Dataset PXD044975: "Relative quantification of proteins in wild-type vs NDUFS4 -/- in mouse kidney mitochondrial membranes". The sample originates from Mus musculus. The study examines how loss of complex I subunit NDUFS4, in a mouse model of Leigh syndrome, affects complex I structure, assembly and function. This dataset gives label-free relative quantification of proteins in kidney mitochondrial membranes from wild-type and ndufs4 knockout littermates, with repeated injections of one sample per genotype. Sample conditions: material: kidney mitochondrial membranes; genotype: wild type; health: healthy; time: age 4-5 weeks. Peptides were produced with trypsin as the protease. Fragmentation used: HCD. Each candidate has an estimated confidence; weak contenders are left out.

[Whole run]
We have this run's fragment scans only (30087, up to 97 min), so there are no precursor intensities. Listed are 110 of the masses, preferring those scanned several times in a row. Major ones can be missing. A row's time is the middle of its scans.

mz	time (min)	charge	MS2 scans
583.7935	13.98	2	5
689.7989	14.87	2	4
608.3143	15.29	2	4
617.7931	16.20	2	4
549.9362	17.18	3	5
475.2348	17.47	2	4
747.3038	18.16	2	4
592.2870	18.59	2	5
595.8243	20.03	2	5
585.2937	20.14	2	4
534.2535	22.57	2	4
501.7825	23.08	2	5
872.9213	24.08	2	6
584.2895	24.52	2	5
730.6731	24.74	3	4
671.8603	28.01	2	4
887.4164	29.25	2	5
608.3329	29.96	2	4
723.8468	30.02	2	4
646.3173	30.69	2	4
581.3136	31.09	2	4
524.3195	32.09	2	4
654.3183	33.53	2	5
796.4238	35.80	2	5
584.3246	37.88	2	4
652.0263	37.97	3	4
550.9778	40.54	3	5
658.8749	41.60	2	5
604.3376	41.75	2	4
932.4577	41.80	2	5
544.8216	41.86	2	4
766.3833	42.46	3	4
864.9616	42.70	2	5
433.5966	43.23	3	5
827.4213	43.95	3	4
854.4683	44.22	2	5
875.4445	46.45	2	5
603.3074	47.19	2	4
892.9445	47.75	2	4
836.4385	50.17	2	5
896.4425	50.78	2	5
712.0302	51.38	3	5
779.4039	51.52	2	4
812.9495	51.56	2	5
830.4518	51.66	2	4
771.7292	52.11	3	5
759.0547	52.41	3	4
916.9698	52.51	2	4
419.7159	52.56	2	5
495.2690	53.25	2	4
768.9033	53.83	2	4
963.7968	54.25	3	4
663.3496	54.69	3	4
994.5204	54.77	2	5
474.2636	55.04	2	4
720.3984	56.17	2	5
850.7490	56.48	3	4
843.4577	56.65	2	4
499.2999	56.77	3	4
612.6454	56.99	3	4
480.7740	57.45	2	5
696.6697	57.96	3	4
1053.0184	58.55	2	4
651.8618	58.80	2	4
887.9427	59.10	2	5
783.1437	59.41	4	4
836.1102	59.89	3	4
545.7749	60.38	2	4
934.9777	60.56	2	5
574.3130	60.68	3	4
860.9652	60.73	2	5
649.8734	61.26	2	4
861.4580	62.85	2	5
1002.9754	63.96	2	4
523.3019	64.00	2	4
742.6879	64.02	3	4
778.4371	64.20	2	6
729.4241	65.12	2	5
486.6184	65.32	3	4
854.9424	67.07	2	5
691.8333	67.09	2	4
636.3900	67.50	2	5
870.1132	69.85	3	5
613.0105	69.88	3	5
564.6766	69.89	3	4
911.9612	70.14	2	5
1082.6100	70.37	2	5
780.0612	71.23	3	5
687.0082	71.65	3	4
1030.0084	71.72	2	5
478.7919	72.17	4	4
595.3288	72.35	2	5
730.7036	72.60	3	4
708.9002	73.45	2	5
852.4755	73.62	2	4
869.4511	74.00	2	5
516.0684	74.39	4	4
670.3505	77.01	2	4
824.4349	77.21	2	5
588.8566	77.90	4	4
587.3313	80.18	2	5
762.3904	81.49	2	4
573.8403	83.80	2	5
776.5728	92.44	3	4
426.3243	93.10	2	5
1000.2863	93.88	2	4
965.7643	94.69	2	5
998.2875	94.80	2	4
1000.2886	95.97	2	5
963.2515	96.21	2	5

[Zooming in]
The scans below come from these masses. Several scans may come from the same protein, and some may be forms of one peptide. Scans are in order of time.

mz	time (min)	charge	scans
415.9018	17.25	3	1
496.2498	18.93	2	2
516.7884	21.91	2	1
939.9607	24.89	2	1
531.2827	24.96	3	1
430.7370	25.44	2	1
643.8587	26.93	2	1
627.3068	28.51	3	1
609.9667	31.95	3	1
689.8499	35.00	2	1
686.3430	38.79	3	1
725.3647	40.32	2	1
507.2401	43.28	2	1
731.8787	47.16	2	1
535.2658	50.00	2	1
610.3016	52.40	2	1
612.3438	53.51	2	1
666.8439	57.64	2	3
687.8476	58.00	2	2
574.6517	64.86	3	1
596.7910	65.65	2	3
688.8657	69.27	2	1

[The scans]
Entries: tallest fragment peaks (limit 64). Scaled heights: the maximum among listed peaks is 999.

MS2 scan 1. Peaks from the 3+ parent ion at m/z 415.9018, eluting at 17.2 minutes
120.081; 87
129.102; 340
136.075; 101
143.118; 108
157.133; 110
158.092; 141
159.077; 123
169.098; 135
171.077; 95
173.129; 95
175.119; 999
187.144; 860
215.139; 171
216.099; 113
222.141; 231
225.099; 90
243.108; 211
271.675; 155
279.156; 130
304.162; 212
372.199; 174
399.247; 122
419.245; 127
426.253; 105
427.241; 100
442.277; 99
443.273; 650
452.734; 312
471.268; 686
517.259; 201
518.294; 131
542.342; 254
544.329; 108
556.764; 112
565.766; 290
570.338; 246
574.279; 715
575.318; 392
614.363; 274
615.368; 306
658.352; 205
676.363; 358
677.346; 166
Call: GRGTVVTGTLER
Certainty: firm
Protein: Elongation factor Tu, mitochondrial (Tufm, Q8BFR5)
Marked peaks: y1 (175.119); y2 (304.162); y4 (518.294); y5 (575.318); y6 (676.363); b4 (372.199); b5 (471.268); b6 (570.338); y1-NH3 (158.092); y5-H2O²⁺ (279.156); y6-H2O (658.352); a5 (443.273); a6 (542.342)

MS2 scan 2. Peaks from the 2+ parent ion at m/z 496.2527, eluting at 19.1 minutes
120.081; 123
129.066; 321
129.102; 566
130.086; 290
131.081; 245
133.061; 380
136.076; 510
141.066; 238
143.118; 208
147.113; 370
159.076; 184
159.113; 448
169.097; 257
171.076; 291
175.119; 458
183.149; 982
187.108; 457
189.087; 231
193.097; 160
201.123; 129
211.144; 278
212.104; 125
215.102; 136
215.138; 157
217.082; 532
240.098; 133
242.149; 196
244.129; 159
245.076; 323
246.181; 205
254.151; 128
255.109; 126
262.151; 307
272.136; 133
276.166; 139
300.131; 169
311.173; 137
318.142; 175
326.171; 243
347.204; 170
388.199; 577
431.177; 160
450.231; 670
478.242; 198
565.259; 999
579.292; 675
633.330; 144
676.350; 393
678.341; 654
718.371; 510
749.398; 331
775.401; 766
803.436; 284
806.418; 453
Call: GGAGGITMATR
Certainty: good
Protein: Sulfide:quinone oxidoreductase, mitochondrial (Sqor, Q9R112)
Marked peaks: y1 (175.119); y2 (276.166); y3 (347.204); y4 (478.242); y5 (579.292); y7 (749.398); y8 (806.418); b5 (300.131); a5 (272.136)

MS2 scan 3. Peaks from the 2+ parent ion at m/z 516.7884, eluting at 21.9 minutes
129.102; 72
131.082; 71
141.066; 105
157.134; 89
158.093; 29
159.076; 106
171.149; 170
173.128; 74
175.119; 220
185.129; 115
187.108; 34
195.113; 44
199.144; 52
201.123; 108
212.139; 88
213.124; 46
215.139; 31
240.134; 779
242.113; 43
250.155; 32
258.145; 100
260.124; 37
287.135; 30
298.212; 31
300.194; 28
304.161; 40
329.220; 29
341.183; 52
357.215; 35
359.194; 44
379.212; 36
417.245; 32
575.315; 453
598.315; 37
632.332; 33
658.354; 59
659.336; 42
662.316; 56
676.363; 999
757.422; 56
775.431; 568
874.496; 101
Against scan 1, the neutral mass is about 213.12 Da lighter. Recurring here: that scan's y1, y2, y5 and y6. Shifted by that mass: scan 1's b4 to 159.076 (b2 here), b5 to 258.145 (b3 here), b6 to 357.215 (b4 here).
Call: GTVVTGTLER
Certainty: firm
Protein: Elongation factor Tu, mitochondrial (Tufm, Q8BFR5)
Marked peaks: y1 (175.119); y2 (304.161); y3 (417.245); y5 (575.315); y6 (676.363); y7 (775.431); y8 (874.496); b2 (159.076); b3 (258.145); b4 (357.215); y1-NH3 (158.093); y2-NH3 (287.135); y6-H2O (658.354); y6-NH3 (659.336); y7-H2O (757.422); y7-H2O²⁺ (379.212); b2-H2O (141.066); b3-H2O (240.134); b7-H2O (598.315); a2 (131.082); a4 (329.220); int. VV-CO (171.149); int. TV-CO (173.128); int. VV (199.144); int. TV (201.123); int. TL (215.139); int. TGT-H2O (242.113); int. TGT (260.124); int. TVV (300.194); int. VTGT (359.194)

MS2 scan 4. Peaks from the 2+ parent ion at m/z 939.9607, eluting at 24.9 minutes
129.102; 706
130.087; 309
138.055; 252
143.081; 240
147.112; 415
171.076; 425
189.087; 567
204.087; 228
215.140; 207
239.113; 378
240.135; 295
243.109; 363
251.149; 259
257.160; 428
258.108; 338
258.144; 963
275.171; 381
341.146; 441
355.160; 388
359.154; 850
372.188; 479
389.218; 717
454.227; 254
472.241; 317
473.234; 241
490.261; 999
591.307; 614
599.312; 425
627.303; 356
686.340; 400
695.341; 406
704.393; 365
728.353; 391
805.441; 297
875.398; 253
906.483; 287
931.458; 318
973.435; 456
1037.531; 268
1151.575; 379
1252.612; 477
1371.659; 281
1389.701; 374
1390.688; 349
Call: STSTLHTNMTTLTTNQK
Certainty: firm
Protein: NADH-ubiquinone oxidoreductase chain 5 (Mtnd5, P03921)
Marked peaks: y1 (147.112); y2 (275.171); y3 (389.218); y4 (490.261); y5 (591.307); y6 (704.393); y7 (805.441); y8 (906.483); y9 (1037.531); y10 (1151.575); y11 (1252.612); y12 (1389.701); b2 (189.087); b6 (627.303); b7 (728.353); b9 (973.435); b13²⁺ (695.341); y1-H2O (129.102); y1-NH3 (130.087); y2-H2O (257.160); y2-NH3 (258.144); y3-NH3 (372.188); y4-NH3 (473.234); b2-H2O (171.076); b3-H2O (258.108); b4-H2O (359.154); b5-H2O (472.241); b13-H2O (1371.659); b13-H2O²⁺ (686.340); a6 (599.312); prec-NH3²⁺ (931.458); int. TL (215.140); int. HT (239.113); int. NQ (243.109); int. LH (251.149)

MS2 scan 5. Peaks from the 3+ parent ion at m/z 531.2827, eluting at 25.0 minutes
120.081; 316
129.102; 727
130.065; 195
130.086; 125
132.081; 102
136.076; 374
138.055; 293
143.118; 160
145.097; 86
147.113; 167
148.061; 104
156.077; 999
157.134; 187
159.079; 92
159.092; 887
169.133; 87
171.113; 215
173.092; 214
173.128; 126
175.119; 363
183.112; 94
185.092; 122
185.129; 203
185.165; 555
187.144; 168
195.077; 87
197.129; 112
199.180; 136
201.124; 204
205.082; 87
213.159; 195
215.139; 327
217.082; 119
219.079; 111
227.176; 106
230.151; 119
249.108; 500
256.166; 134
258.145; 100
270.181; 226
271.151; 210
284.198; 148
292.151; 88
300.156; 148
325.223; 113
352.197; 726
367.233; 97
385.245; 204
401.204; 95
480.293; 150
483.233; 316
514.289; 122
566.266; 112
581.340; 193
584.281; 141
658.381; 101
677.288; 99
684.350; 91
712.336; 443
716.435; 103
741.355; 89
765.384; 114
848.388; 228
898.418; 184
Call: RNPDTQWITKPVH
Certainty: firm
Protein: Large ribosomal subunit protein eL15 (Rpl15, Q9CZM2)
Marked peaks: y1 (156.077); y3 (352.197); y4 (480.293); y5 (581.340); b2 (271.151); b4 (483.233); b5 (584.281); b6 (712.336); b7 (898.418); b5-H2O (566.266); int. KPV (325.223); int. PDTQWI (741.355); immonium W (159.092)

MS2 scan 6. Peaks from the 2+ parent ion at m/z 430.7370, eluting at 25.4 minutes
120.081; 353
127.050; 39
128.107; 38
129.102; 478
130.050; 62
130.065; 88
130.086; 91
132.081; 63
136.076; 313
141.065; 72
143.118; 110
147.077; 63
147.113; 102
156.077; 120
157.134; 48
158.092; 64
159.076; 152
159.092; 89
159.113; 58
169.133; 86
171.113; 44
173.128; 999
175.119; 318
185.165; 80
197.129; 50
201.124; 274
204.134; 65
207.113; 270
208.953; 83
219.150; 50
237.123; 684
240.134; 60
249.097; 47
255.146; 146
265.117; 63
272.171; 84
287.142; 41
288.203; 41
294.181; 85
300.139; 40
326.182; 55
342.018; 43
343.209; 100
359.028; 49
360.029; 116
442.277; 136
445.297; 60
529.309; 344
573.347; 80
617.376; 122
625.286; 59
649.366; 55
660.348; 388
Call: SLMSVAPR
Certainty: firm
Protein: 4-aminobutyrate aminotransferase, mitochondrial (Abat, P61922)
Marked peaks: y1 (175.119); y2 (272.171); y3 (343.209); y4 (442.277); y5 (529.309); y6 (660.348); b2 (201.124); y1-NH3 (158.092); y2-NH3 (255.146); y3-NH3 (326.182); a2 (173.128)

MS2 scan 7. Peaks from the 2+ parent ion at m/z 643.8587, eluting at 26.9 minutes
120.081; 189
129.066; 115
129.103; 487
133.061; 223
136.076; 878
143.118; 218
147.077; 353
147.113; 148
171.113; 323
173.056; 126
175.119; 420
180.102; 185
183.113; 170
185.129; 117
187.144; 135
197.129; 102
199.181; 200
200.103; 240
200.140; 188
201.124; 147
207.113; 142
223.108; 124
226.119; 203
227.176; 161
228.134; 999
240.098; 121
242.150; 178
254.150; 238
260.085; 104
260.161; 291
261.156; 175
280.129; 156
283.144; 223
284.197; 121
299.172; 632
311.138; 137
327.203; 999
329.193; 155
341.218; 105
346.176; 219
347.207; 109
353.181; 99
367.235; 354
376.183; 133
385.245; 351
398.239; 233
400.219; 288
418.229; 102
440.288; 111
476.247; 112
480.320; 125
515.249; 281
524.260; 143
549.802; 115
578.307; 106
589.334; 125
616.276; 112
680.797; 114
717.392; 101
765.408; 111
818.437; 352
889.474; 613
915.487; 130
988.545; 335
Call: VAQVATQLEATR
Certainty: firm
Protein: Short/branched chain specific acyl-CoA dehydrogenase, mitochondrial (Acadsb, Q9DBL1)
Marked peaks: y1 (175.119); y3 (347.207); y4 (476.247); y5 (589.334); y6 (717.392); y7 (818.437); y8 (889.474); y9 (988.545); b2 (171.113); b3 (299.172); b4 (398.239); y3-H2O (329.193); y10-H2O²⁺ (549.802); a2 (143.118); int. QVAT (400.219)

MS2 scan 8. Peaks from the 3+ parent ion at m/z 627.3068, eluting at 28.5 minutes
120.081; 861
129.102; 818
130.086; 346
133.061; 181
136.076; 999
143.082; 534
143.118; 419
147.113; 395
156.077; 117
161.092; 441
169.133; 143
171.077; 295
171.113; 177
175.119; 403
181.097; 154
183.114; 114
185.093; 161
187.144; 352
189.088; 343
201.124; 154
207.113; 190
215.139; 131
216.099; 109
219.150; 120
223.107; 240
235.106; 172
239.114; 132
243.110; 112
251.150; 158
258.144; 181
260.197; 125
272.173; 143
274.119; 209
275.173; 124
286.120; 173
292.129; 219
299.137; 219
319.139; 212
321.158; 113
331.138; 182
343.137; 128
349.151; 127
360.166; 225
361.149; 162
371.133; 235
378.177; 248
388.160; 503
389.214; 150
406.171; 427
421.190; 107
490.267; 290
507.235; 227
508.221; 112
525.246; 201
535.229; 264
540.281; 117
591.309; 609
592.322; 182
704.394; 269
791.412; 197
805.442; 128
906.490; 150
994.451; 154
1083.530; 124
Compared with scan 4, the neutral mass is about 0.99 Da heavier. Shared peaks include that scan's y1, y2, y3, y4, y5, y6, y7 and y8.
Call: STSTLHTN(+0.98)MTTLTTNQK
Certainty: good
Protein: NADH-ubiquinone oxidoreductase chain 5 (Mtnd5, P03921)
Marked peaks: y1 (147.113); y2 (275.173); y3 (389.214); y4 (490.267); y5 (591.309); y6 (704.394); y7 (805.442); y8 (906.490); b2 (189.088); y1-H2O (129.102); y1-NH3 (130.086); y2-NH3 (258.144); b2-H2O (171.077); a2 (161.092)

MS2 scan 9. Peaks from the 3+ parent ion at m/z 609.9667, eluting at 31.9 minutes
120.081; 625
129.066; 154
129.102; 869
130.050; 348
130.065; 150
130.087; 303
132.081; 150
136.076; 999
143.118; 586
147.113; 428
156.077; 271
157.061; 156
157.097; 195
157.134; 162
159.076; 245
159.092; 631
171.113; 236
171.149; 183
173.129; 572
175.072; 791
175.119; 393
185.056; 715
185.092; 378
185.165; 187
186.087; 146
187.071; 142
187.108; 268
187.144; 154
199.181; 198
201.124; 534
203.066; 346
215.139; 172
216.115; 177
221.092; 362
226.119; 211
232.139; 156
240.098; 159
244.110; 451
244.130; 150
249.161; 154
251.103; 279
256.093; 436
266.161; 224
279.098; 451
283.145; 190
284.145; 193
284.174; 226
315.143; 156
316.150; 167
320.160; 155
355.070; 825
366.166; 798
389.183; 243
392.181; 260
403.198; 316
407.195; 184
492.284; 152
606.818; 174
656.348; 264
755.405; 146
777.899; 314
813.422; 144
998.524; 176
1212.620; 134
Call: DSAGWVDVDKETLQHK
Certainty: firm
Protein: Sulfide:quinone oxidoreductase, mitochondrial (Sqor, Q9R112)
Marked peaks: y1 (147.113); y2 (284.174); y6 (755.405); y8 (998.524); y10 (1212.620); y10²⁺ (606.818); y11²⁺ (656.348); y13²⁺ (777.899); y14²⁺ (813.422); b2 (203.066); y1-H2O (129.102); y1-NH3 (130.087); y2-H2O (266.161); b2-H2O (185.056); b3-H2O (256.093); a2 (175.072); int. AGW (315.143); immonium W (159.092)

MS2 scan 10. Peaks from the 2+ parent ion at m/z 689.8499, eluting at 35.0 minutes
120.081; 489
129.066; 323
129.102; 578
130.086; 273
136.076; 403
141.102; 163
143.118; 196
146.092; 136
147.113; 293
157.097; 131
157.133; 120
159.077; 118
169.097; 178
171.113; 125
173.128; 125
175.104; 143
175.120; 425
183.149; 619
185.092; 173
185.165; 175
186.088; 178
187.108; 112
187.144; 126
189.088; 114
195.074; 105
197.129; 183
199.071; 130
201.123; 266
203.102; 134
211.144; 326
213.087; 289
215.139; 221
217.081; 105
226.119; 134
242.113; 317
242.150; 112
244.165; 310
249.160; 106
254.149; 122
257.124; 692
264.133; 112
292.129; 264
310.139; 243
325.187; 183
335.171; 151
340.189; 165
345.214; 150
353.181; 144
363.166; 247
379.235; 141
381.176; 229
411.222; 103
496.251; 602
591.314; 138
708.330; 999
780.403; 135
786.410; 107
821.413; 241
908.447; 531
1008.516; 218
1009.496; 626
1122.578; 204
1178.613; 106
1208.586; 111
Call: AGQLTSLPDYASR
Certainty: firm
Protein: Heat shock protein 75 kDa, mitochondrial (Trap1, Q9CQN1)
Marked peaks: y1 (175.120); y4 (496.251); y6 (708.330); y7 (821.413); y8 (908.447); y9 (1009.496); y10 (1122.578); b2 (129.066); b3 (257.124); b4-NH3 (353.181); immonium Y (136.076)

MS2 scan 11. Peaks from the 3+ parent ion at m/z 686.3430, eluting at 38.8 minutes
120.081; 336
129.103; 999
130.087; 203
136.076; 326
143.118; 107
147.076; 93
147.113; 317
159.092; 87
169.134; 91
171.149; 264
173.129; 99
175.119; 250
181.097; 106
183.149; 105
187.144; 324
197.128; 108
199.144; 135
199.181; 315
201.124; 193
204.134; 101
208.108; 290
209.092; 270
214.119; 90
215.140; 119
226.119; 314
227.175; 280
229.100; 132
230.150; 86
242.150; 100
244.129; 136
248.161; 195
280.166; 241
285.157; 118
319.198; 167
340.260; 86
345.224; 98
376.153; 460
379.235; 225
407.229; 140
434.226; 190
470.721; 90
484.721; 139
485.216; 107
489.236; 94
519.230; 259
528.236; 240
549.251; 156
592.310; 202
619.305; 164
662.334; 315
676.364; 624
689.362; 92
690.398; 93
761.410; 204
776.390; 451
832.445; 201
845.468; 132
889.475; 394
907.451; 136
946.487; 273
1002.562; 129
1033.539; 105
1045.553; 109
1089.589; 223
Call: DKEEESLHSIISNTEAVR
Certainty: good
Protein: Heat shock protein 75 kDa, mitochondrial (Trap1, Q9CQN1)
Marked peaks: y1 (175.119); y3 (345.224); y6 (689.362); y7 (776.390); y8 (889.475); y9 (1002.562); y10 (1089.589); y16²⁺ (907.451); b2 (244.129); b8²⁺ (484.721); b9²⁺ (528.236); b2-H2O (226.119); b9-H2O²⁺ (519.230)

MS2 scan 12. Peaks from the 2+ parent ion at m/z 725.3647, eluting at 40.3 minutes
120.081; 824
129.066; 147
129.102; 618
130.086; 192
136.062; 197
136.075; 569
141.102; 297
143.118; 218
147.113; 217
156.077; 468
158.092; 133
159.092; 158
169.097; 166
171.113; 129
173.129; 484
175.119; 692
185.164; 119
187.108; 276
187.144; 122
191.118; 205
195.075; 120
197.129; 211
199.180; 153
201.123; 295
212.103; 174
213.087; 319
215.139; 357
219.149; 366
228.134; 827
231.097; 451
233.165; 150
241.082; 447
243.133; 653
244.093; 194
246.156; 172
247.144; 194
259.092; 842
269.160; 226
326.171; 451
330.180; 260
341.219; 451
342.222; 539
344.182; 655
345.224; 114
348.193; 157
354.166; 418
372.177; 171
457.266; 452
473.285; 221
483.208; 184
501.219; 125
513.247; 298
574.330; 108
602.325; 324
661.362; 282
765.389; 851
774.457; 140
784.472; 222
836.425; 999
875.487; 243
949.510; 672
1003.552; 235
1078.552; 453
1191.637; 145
Call: EEIELAYEQVAR
Certainty: firm
Protein: Chloride intracellular channel protein 1 (Clic1, Q9Z1Q5)
Marked peaks: y1 (175.119); y2 (246.156); y3 (345.224); y4 (473.285); y5 (602.325); y6 (765.389); y7 (836.425); y8 (949.510); y9 (1078.552); y10 (1191.637); b2 (259.092); b3 (372.177); b4 (501.219); y1-NH3 (158.092); b2-H2O (241.082); b3-H2O (354.166); b4-H2O (483.208); a2 (231.097); a3 (344.182); int. VA-CO (143.118); int. VA (171.113); int. EI-CO (215.139); int. QV (228.134); int. EI (243.133); int. LAY (348.193); immonium Y (136.075)

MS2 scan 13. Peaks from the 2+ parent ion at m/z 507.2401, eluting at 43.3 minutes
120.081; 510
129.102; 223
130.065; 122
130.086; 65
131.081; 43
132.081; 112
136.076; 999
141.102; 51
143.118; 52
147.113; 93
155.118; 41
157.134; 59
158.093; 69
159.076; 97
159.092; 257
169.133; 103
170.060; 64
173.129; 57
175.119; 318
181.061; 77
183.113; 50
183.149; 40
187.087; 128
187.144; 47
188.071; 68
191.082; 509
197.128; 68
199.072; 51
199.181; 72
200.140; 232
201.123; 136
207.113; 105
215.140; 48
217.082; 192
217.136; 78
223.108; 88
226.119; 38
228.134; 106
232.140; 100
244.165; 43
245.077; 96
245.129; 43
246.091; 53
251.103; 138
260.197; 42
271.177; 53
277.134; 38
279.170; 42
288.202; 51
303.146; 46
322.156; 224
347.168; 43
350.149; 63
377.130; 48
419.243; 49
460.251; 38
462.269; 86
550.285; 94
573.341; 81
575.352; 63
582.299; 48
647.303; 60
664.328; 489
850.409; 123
Call: YWNMMLR
Certainty: firm
Protein: Sulfide:quinone oxidoreductase, mitochondrial (Sqor, Q9R112)
Marked peaks: y1 (175.119); y2 (288.202); y3 (419.243); y4 (550.285); y5 (664.328); y6 (850.409); b2 (350.149); y1-NH3 (158.093); y2-NH3 (271.177); y5-NH3 (647.303); a2 (322.156); int. NMM (377.130); immonium Y (136.076); immonium W (159.092)

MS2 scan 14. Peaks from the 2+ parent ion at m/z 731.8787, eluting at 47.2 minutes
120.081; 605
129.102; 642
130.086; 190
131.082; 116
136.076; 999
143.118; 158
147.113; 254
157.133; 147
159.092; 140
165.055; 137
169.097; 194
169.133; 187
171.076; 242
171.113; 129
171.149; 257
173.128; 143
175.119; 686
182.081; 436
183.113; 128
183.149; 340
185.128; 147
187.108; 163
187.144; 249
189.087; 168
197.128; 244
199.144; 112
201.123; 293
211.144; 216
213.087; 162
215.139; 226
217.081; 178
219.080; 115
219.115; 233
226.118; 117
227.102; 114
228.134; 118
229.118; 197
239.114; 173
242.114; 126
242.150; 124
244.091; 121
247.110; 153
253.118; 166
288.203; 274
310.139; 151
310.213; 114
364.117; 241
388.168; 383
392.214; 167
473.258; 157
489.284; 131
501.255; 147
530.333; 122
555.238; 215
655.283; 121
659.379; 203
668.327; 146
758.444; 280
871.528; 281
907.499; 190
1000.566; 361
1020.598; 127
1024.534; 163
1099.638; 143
Call: SEM(+15.99)VELVELEIR
Certainty: firm
Protein: Elongation factor Tu, mitochondrial (Tufm, Q8BFR5)
Marked peaks: y1 (175.119); y2 (288.203); y4 (530.333); y5 (659.379); y6 (758.444); y7 (871.528); y8 (1000.566); y9 (1099.638); b2 (217.081); b3 (364.117); a2 (189.087)

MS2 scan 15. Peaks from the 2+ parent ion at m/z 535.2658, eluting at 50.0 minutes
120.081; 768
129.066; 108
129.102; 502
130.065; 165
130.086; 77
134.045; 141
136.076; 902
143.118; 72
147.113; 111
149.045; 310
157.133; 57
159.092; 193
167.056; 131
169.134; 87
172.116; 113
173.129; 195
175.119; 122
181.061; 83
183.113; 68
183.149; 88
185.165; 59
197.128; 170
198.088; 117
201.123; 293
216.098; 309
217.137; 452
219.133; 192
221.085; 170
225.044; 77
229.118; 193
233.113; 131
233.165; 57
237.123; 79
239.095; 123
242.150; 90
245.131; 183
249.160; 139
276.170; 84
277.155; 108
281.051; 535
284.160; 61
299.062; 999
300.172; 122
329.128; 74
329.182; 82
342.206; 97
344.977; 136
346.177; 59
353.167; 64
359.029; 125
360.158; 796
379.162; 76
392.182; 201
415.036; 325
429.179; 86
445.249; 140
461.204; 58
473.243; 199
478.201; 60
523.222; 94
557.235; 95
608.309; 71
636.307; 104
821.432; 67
Call: MLDLYSQIS
Certainty: firm
Protein: 4-aminobutyrate aminotransferase, mitochondrial (Abat, P61922)
Marked peaks: y2 (219.133); b2 (245.131); b3 (360.158); b4 (473.243); b5 (636.307); y2-H2O (201.123); y3-H2O (329.182); a2 (217.137); a4 (445.249); a5 (608.309); int. YSQ (379.162); int. DLY (392.182); immonium Y (136.076)

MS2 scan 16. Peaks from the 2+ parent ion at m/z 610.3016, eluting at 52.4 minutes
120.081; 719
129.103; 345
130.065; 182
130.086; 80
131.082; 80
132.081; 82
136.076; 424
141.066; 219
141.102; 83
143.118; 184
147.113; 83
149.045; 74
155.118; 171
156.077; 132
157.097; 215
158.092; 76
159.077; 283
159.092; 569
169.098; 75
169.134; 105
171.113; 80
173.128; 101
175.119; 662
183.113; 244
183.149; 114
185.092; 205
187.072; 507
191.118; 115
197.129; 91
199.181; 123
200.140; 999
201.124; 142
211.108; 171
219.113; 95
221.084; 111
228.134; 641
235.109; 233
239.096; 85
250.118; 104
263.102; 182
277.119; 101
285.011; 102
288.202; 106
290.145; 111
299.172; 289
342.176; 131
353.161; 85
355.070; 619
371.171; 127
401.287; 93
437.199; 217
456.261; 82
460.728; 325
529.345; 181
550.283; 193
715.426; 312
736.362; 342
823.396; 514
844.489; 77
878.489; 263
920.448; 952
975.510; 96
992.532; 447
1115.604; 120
Call: GELPSWIMMR
Certainty: firm
Protein: ATP synthase F(0) complex subunit f, mitochondrial (Atp5mf, P56135)
Marked peaks: y1 (175.119); y3 (437.199); y4 (550.283); y5 (736.362); y6 (823.396); y7 (920.448); y7²⁺ (460.728); b2 (187.072); y1-NH3 (158.092); a2 (159.077); int. PSW-H2O (353.161); int. PSW (371.171); immonium W (159.092)

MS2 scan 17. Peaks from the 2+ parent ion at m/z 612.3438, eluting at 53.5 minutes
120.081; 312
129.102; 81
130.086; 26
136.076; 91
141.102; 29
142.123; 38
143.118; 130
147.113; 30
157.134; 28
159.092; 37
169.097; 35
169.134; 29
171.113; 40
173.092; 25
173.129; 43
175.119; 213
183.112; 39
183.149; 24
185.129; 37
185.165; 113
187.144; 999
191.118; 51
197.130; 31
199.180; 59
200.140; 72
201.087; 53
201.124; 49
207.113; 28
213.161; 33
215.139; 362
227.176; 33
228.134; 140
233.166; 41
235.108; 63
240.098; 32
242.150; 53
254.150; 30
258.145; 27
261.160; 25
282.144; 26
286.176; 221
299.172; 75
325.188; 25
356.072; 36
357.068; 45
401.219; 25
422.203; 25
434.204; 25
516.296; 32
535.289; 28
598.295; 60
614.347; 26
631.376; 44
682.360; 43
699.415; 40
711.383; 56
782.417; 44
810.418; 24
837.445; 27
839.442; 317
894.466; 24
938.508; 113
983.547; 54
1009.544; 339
Call: TIAVGALFFER
Certainty: firm
Protein: Cytochrome b-c1 complex subunit 9 (Uqcr10, Q8R1I1)
Marked peaks: y1 (175.119); y4 (598.295); y5 (711.383); y6 (782.417); y7 (839.442); y8 (938.508); y9 (1009.544); b2 (215.139); b3 (286.176); y3-NH3 (434.204); b2-H2O (197.130); a2 (187.144); int. AV-CO (143.118); int. IA-CO (157.134); int. AV (171.113); int. IA (185.129); int. AVG (228.134); int. LF-CO (233.166); int. GAL (242.150); int. LF (261.160); int. AVGA (299.172); immonium F (120.081)

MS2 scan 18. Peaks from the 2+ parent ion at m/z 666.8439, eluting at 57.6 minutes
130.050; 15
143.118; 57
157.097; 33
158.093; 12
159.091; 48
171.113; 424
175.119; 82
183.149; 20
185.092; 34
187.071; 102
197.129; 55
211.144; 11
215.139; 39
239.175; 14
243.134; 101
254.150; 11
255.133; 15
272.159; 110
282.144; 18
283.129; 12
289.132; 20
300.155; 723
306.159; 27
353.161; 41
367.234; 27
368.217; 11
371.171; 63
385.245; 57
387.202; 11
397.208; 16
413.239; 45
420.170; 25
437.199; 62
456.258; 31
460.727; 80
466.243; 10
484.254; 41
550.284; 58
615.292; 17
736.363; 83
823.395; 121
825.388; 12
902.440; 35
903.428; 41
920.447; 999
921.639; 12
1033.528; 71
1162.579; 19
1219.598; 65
Against scan 16, this peptide measures about 113.08 Da heavier. Recurring here: that scan's y1, y3, y4, y5, y6, y7 and y7²⁺. Moved by the same mass: scan 16's b2 to 300.155 (b3 here).
Call: LGELPSWIMMR
Certainty: firm
Protein: ATP synthase F(0) complex subunit f, mitochondrial (Atp5mf, P56135)
Marked peaks: y1 (175.119); y2 (306.159); y3 (437.199); y4 (550.284); y5 (736.363); y6 (823.395); y7 (920.447); y7²⁺ (460.727); y8 (1033.528); y9 (1162.579); y10 (1219.598); b2 (171.113); b3 (300.155); b4 (413.239); y1-NH3 (158.093); y2-NH3 (289.132); y3-NH3 (420.170); y7-H2O (902.440); y7-NH3 (903.428); b3-H2O (282.144); a2 (143.118); a3 (272.159); a4 (385.245); int. PS-CO (157.097); int. LP-CO (183.149); int. PS (185.092); int. GE (187.071); int. LP (211.144); int. EL-CO (215.139); int. EL (243.134); int. PSW-H2O (353.161); int. PSW (371.171); int. SWI (387.202); int. GELP (397.208); int. LPSW (484.254); int. PSWIM (615.292); immonium W (159.091)

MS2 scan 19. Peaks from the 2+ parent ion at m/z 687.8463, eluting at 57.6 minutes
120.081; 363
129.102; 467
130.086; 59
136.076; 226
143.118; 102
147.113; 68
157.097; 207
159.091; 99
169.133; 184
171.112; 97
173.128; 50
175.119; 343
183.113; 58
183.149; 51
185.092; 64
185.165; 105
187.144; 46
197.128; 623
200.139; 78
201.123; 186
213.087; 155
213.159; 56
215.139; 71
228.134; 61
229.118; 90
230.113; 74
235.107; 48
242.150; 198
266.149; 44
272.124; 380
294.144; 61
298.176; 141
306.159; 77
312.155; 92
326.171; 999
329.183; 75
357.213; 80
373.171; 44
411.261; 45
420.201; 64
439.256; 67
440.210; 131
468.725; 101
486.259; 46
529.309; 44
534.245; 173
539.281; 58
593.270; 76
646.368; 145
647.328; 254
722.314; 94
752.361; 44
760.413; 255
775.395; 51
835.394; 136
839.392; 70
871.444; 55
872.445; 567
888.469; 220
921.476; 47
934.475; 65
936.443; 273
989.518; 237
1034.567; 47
Call: (+26.02)-LGELPSWIM(+15.99)MR
Certainty: fair
Protein: ATP synthase F(0) complex subunit f, mitochondrial (Atp5mf, P56135), if the peptide is right
Marked peaks: y1 (175.119); y2 (306.159); y5 (752.361); y6 (839.392); y6²⁺ (420.201); y7 (936.443); y7²⁺ (468.725); b2 (197.128); b3 (326.171); b4 (439.256); y6-CH4SO (775.395); y7-CH4SO (872.445); a2 (169.133); a3 (298.176); a4 (411.261); immonium W (159.091)

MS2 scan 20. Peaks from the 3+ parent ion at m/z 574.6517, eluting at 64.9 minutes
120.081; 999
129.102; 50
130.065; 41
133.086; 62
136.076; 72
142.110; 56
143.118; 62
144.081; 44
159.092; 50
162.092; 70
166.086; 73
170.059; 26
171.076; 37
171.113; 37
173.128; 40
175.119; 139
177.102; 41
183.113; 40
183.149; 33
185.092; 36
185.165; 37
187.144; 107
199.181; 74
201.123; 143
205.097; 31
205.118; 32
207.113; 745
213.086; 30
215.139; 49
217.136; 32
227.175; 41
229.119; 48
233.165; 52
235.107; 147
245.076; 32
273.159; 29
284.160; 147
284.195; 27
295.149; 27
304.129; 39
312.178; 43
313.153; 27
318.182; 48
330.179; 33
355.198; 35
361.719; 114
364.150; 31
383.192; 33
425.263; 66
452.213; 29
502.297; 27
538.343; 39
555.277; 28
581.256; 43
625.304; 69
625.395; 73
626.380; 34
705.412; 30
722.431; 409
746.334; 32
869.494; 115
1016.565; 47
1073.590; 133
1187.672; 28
Call: SFSTLLGFFPSIIHR
Certainty: firm
Protein: NADH-ubiquinone oxidoreductase chain 5 (Mtnd5, P03921)
Marked peaks: y1 (175.119); y2 (312.178); y3 (425.263); y4 (538.343); y6 (722.431); y6²⁺ (361.719); y7 (869.494); y8 (1016.565); y9 (1073.590); b2 (235.107); y2-NH3 (295.149); b3-H2O (304.129); a2 (207.113); int. LG-CO (143.118); int. LG (171.113); int. SI-CO (173.128); int. GF-CO (177.102); int. SI-H2O (183.113); int. PS (185.092); int. TL-CO (187.144); int. LL-CO (199.181); int. SI (201.123); int. GF (205.097); int. TL (215.139); int. LL (227.175); int. LLG (284.195); int. LGF (318.182); immonium F (120.081)

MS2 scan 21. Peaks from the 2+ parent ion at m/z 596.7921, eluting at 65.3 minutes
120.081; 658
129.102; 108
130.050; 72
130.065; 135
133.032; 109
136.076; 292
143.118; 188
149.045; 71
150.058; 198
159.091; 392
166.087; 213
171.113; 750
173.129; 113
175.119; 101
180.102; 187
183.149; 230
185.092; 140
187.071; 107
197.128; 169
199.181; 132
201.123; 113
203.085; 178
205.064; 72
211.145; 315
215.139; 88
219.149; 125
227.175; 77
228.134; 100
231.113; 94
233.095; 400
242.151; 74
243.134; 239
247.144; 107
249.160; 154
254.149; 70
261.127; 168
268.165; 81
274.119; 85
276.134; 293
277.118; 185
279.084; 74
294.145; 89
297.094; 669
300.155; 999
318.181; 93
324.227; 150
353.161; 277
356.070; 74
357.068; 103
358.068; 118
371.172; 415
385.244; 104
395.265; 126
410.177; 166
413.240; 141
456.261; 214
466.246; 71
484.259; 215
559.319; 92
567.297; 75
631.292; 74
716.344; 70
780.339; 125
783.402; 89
Against scan 18, the neutral mass is about 140.10 Da lighter. Recurring here: scan 18's b2, b3 and b4. Moved by the same mass: scan 18's y3 to 297.094 (y2 here), y4 to 410.177 (y3 here), y7 to 780.339 (y6 here).
Call: LGELPSWIM(+15.99)M
Certainty: firm
Protein: ATP synthase F(0) complex subunit f, mitochondrial (Atp5mf, P56135)
Marked peaks: y1 (150.058); y2 (297.094); y3 (410.177); y6 (780.339); b2 (171.113); b3 (300.155); b4 (413.240); b7 (783.402); y2-CH4SO (233.095); y2-H2O (279.084); y6-CH4SO (716.344); a2 (143.118); a4 (385.244); int. PSW-H2O (353.161); int. PSW (371.172); int. PSWIM(+15.99) (631.292); immonium W (159.091)

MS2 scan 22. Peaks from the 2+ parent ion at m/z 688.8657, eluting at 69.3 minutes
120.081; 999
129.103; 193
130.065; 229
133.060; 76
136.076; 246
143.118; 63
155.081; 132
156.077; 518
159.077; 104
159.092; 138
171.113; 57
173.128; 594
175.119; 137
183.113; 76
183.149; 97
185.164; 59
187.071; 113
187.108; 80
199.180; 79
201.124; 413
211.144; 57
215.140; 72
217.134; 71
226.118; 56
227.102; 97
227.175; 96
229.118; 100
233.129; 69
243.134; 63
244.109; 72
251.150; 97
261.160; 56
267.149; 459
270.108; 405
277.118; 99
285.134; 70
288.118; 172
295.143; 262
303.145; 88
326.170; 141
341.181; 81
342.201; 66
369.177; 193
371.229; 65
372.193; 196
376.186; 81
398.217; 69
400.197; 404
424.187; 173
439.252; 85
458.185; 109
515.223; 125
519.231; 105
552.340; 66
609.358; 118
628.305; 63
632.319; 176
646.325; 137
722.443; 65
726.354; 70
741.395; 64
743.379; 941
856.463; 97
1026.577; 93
Call: FFEVILIDPFH
Certainty: firm
Protein: Large ribosomal subunit protein eL15 (Rpl15, Q9CZM2)
Marked peaks: y1 (156.077); y2 (303.145); y3 (400.197); y4 (515.223); y5 (628.305); y6 (741.395); b2 (295.143); b3 (424.187); y2-H2O (285.134); a2 (267.149); int. IDP (326.170); int. EVI (342.201); int. FEV (376.186); int. LIDP (439.252); immonium F (120.081)

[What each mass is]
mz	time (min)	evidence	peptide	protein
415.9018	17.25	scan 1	GRGTVVTGTLER	Tufm
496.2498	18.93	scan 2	GGAGGITMATR	Sqor
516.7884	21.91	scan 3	GTVVTGTLER	Tufm
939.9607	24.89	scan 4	STSTLHTNMTTLTTNQK	Mtnd5
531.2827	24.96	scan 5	RNPDTQWITKPVH	Rpl15
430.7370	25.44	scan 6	SLMSVAPR	Abat
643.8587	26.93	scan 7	VAQVATQLEATR	Acadsb
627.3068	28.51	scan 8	STSTLHTN(+0.98)MTTLTTNQK	Mtnd5
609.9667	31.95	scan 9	DSAGWVDVDKETLQHK	Sqor
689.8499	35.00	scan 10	AGQLTSLPDYASR	Trap1
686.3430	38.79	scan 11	DKEEESLHSIISNTEAVR	Trap1
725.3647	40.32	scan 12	EEIELAYEQVAR	Clic1
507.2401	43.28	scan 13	YWNMMLR	Sqor
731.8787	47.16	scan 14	SEM(+15.99)VELVELEIR	Tufm
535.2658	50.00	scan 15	MLDLYSQIS	Abat
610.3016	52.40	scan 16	GELPSWIMMR	Atp5mf
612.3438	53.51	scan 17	TIAVGALFFER	Uqcr10
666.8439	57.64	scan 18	LGELPSWIMMR	Atp5mf
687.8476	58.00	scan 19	(+26.02)-LGELPSWIM(+15.99)MR (uncertain)	Atp5mf, if the peptide is right
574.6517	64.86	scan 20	SFSTLLGFFPSIIHR	Mtnd5
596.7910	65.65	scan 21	LGELPSWIM(+15.99)M	Atp5mf
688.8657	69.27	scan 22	FFEVILIDPFH	Rpl15

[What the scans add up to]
- Scans 1, 3 and 14: 3 peptides of Elongation factor Tu, mitochondrial (Tufm, Q8BFR5). These scans cover residues 189-200 and 270-281 of its 452 residues.
- Scans 2, 9 and 13: 3 peptides of Sulfide:quinone oxidoreductase, mitochondrial (Sqor, Q9R112). These scans cover residues 51-61, 311-326 and 426-432 of its 450 residues.
- Scans 4, 8 and 20: 2 peptides of NADH-ubiquinone oxidoreductase chain 5 (Mtnd5, P03921). These scans cover residues 521-535 and 565-581 of its 607 residues.
- Scans 5 and 22: 2 peptides of Large ribosomal subunit protein eL15 (Rpl15, Q9CZM2). These scans cover residues 129-139 and 144-156 of its 204 residues.
- Scans 6 and 15: 2 peptides of 4-aminobutyrate aminotransferase, mitochondrial (Abat, P61922). These scans cover residues 93-101 and 146-153 of its 500 residues.
- Scans 10 and 11: 2 peptides of Heat shock protein 75 kDa, mitochondrial (Trap1, Q9CQN1). These scans cover residues 67-84 and 479-491 of its 706 residues.
- Scans 16, 18 and 21: 3 peptides of ATP synthase F(0) complex subunit f, mitochondrial (Atp5mf, P56135). These scans cover residues 17-27 of its 88 residues. Scan 19 may belong here too.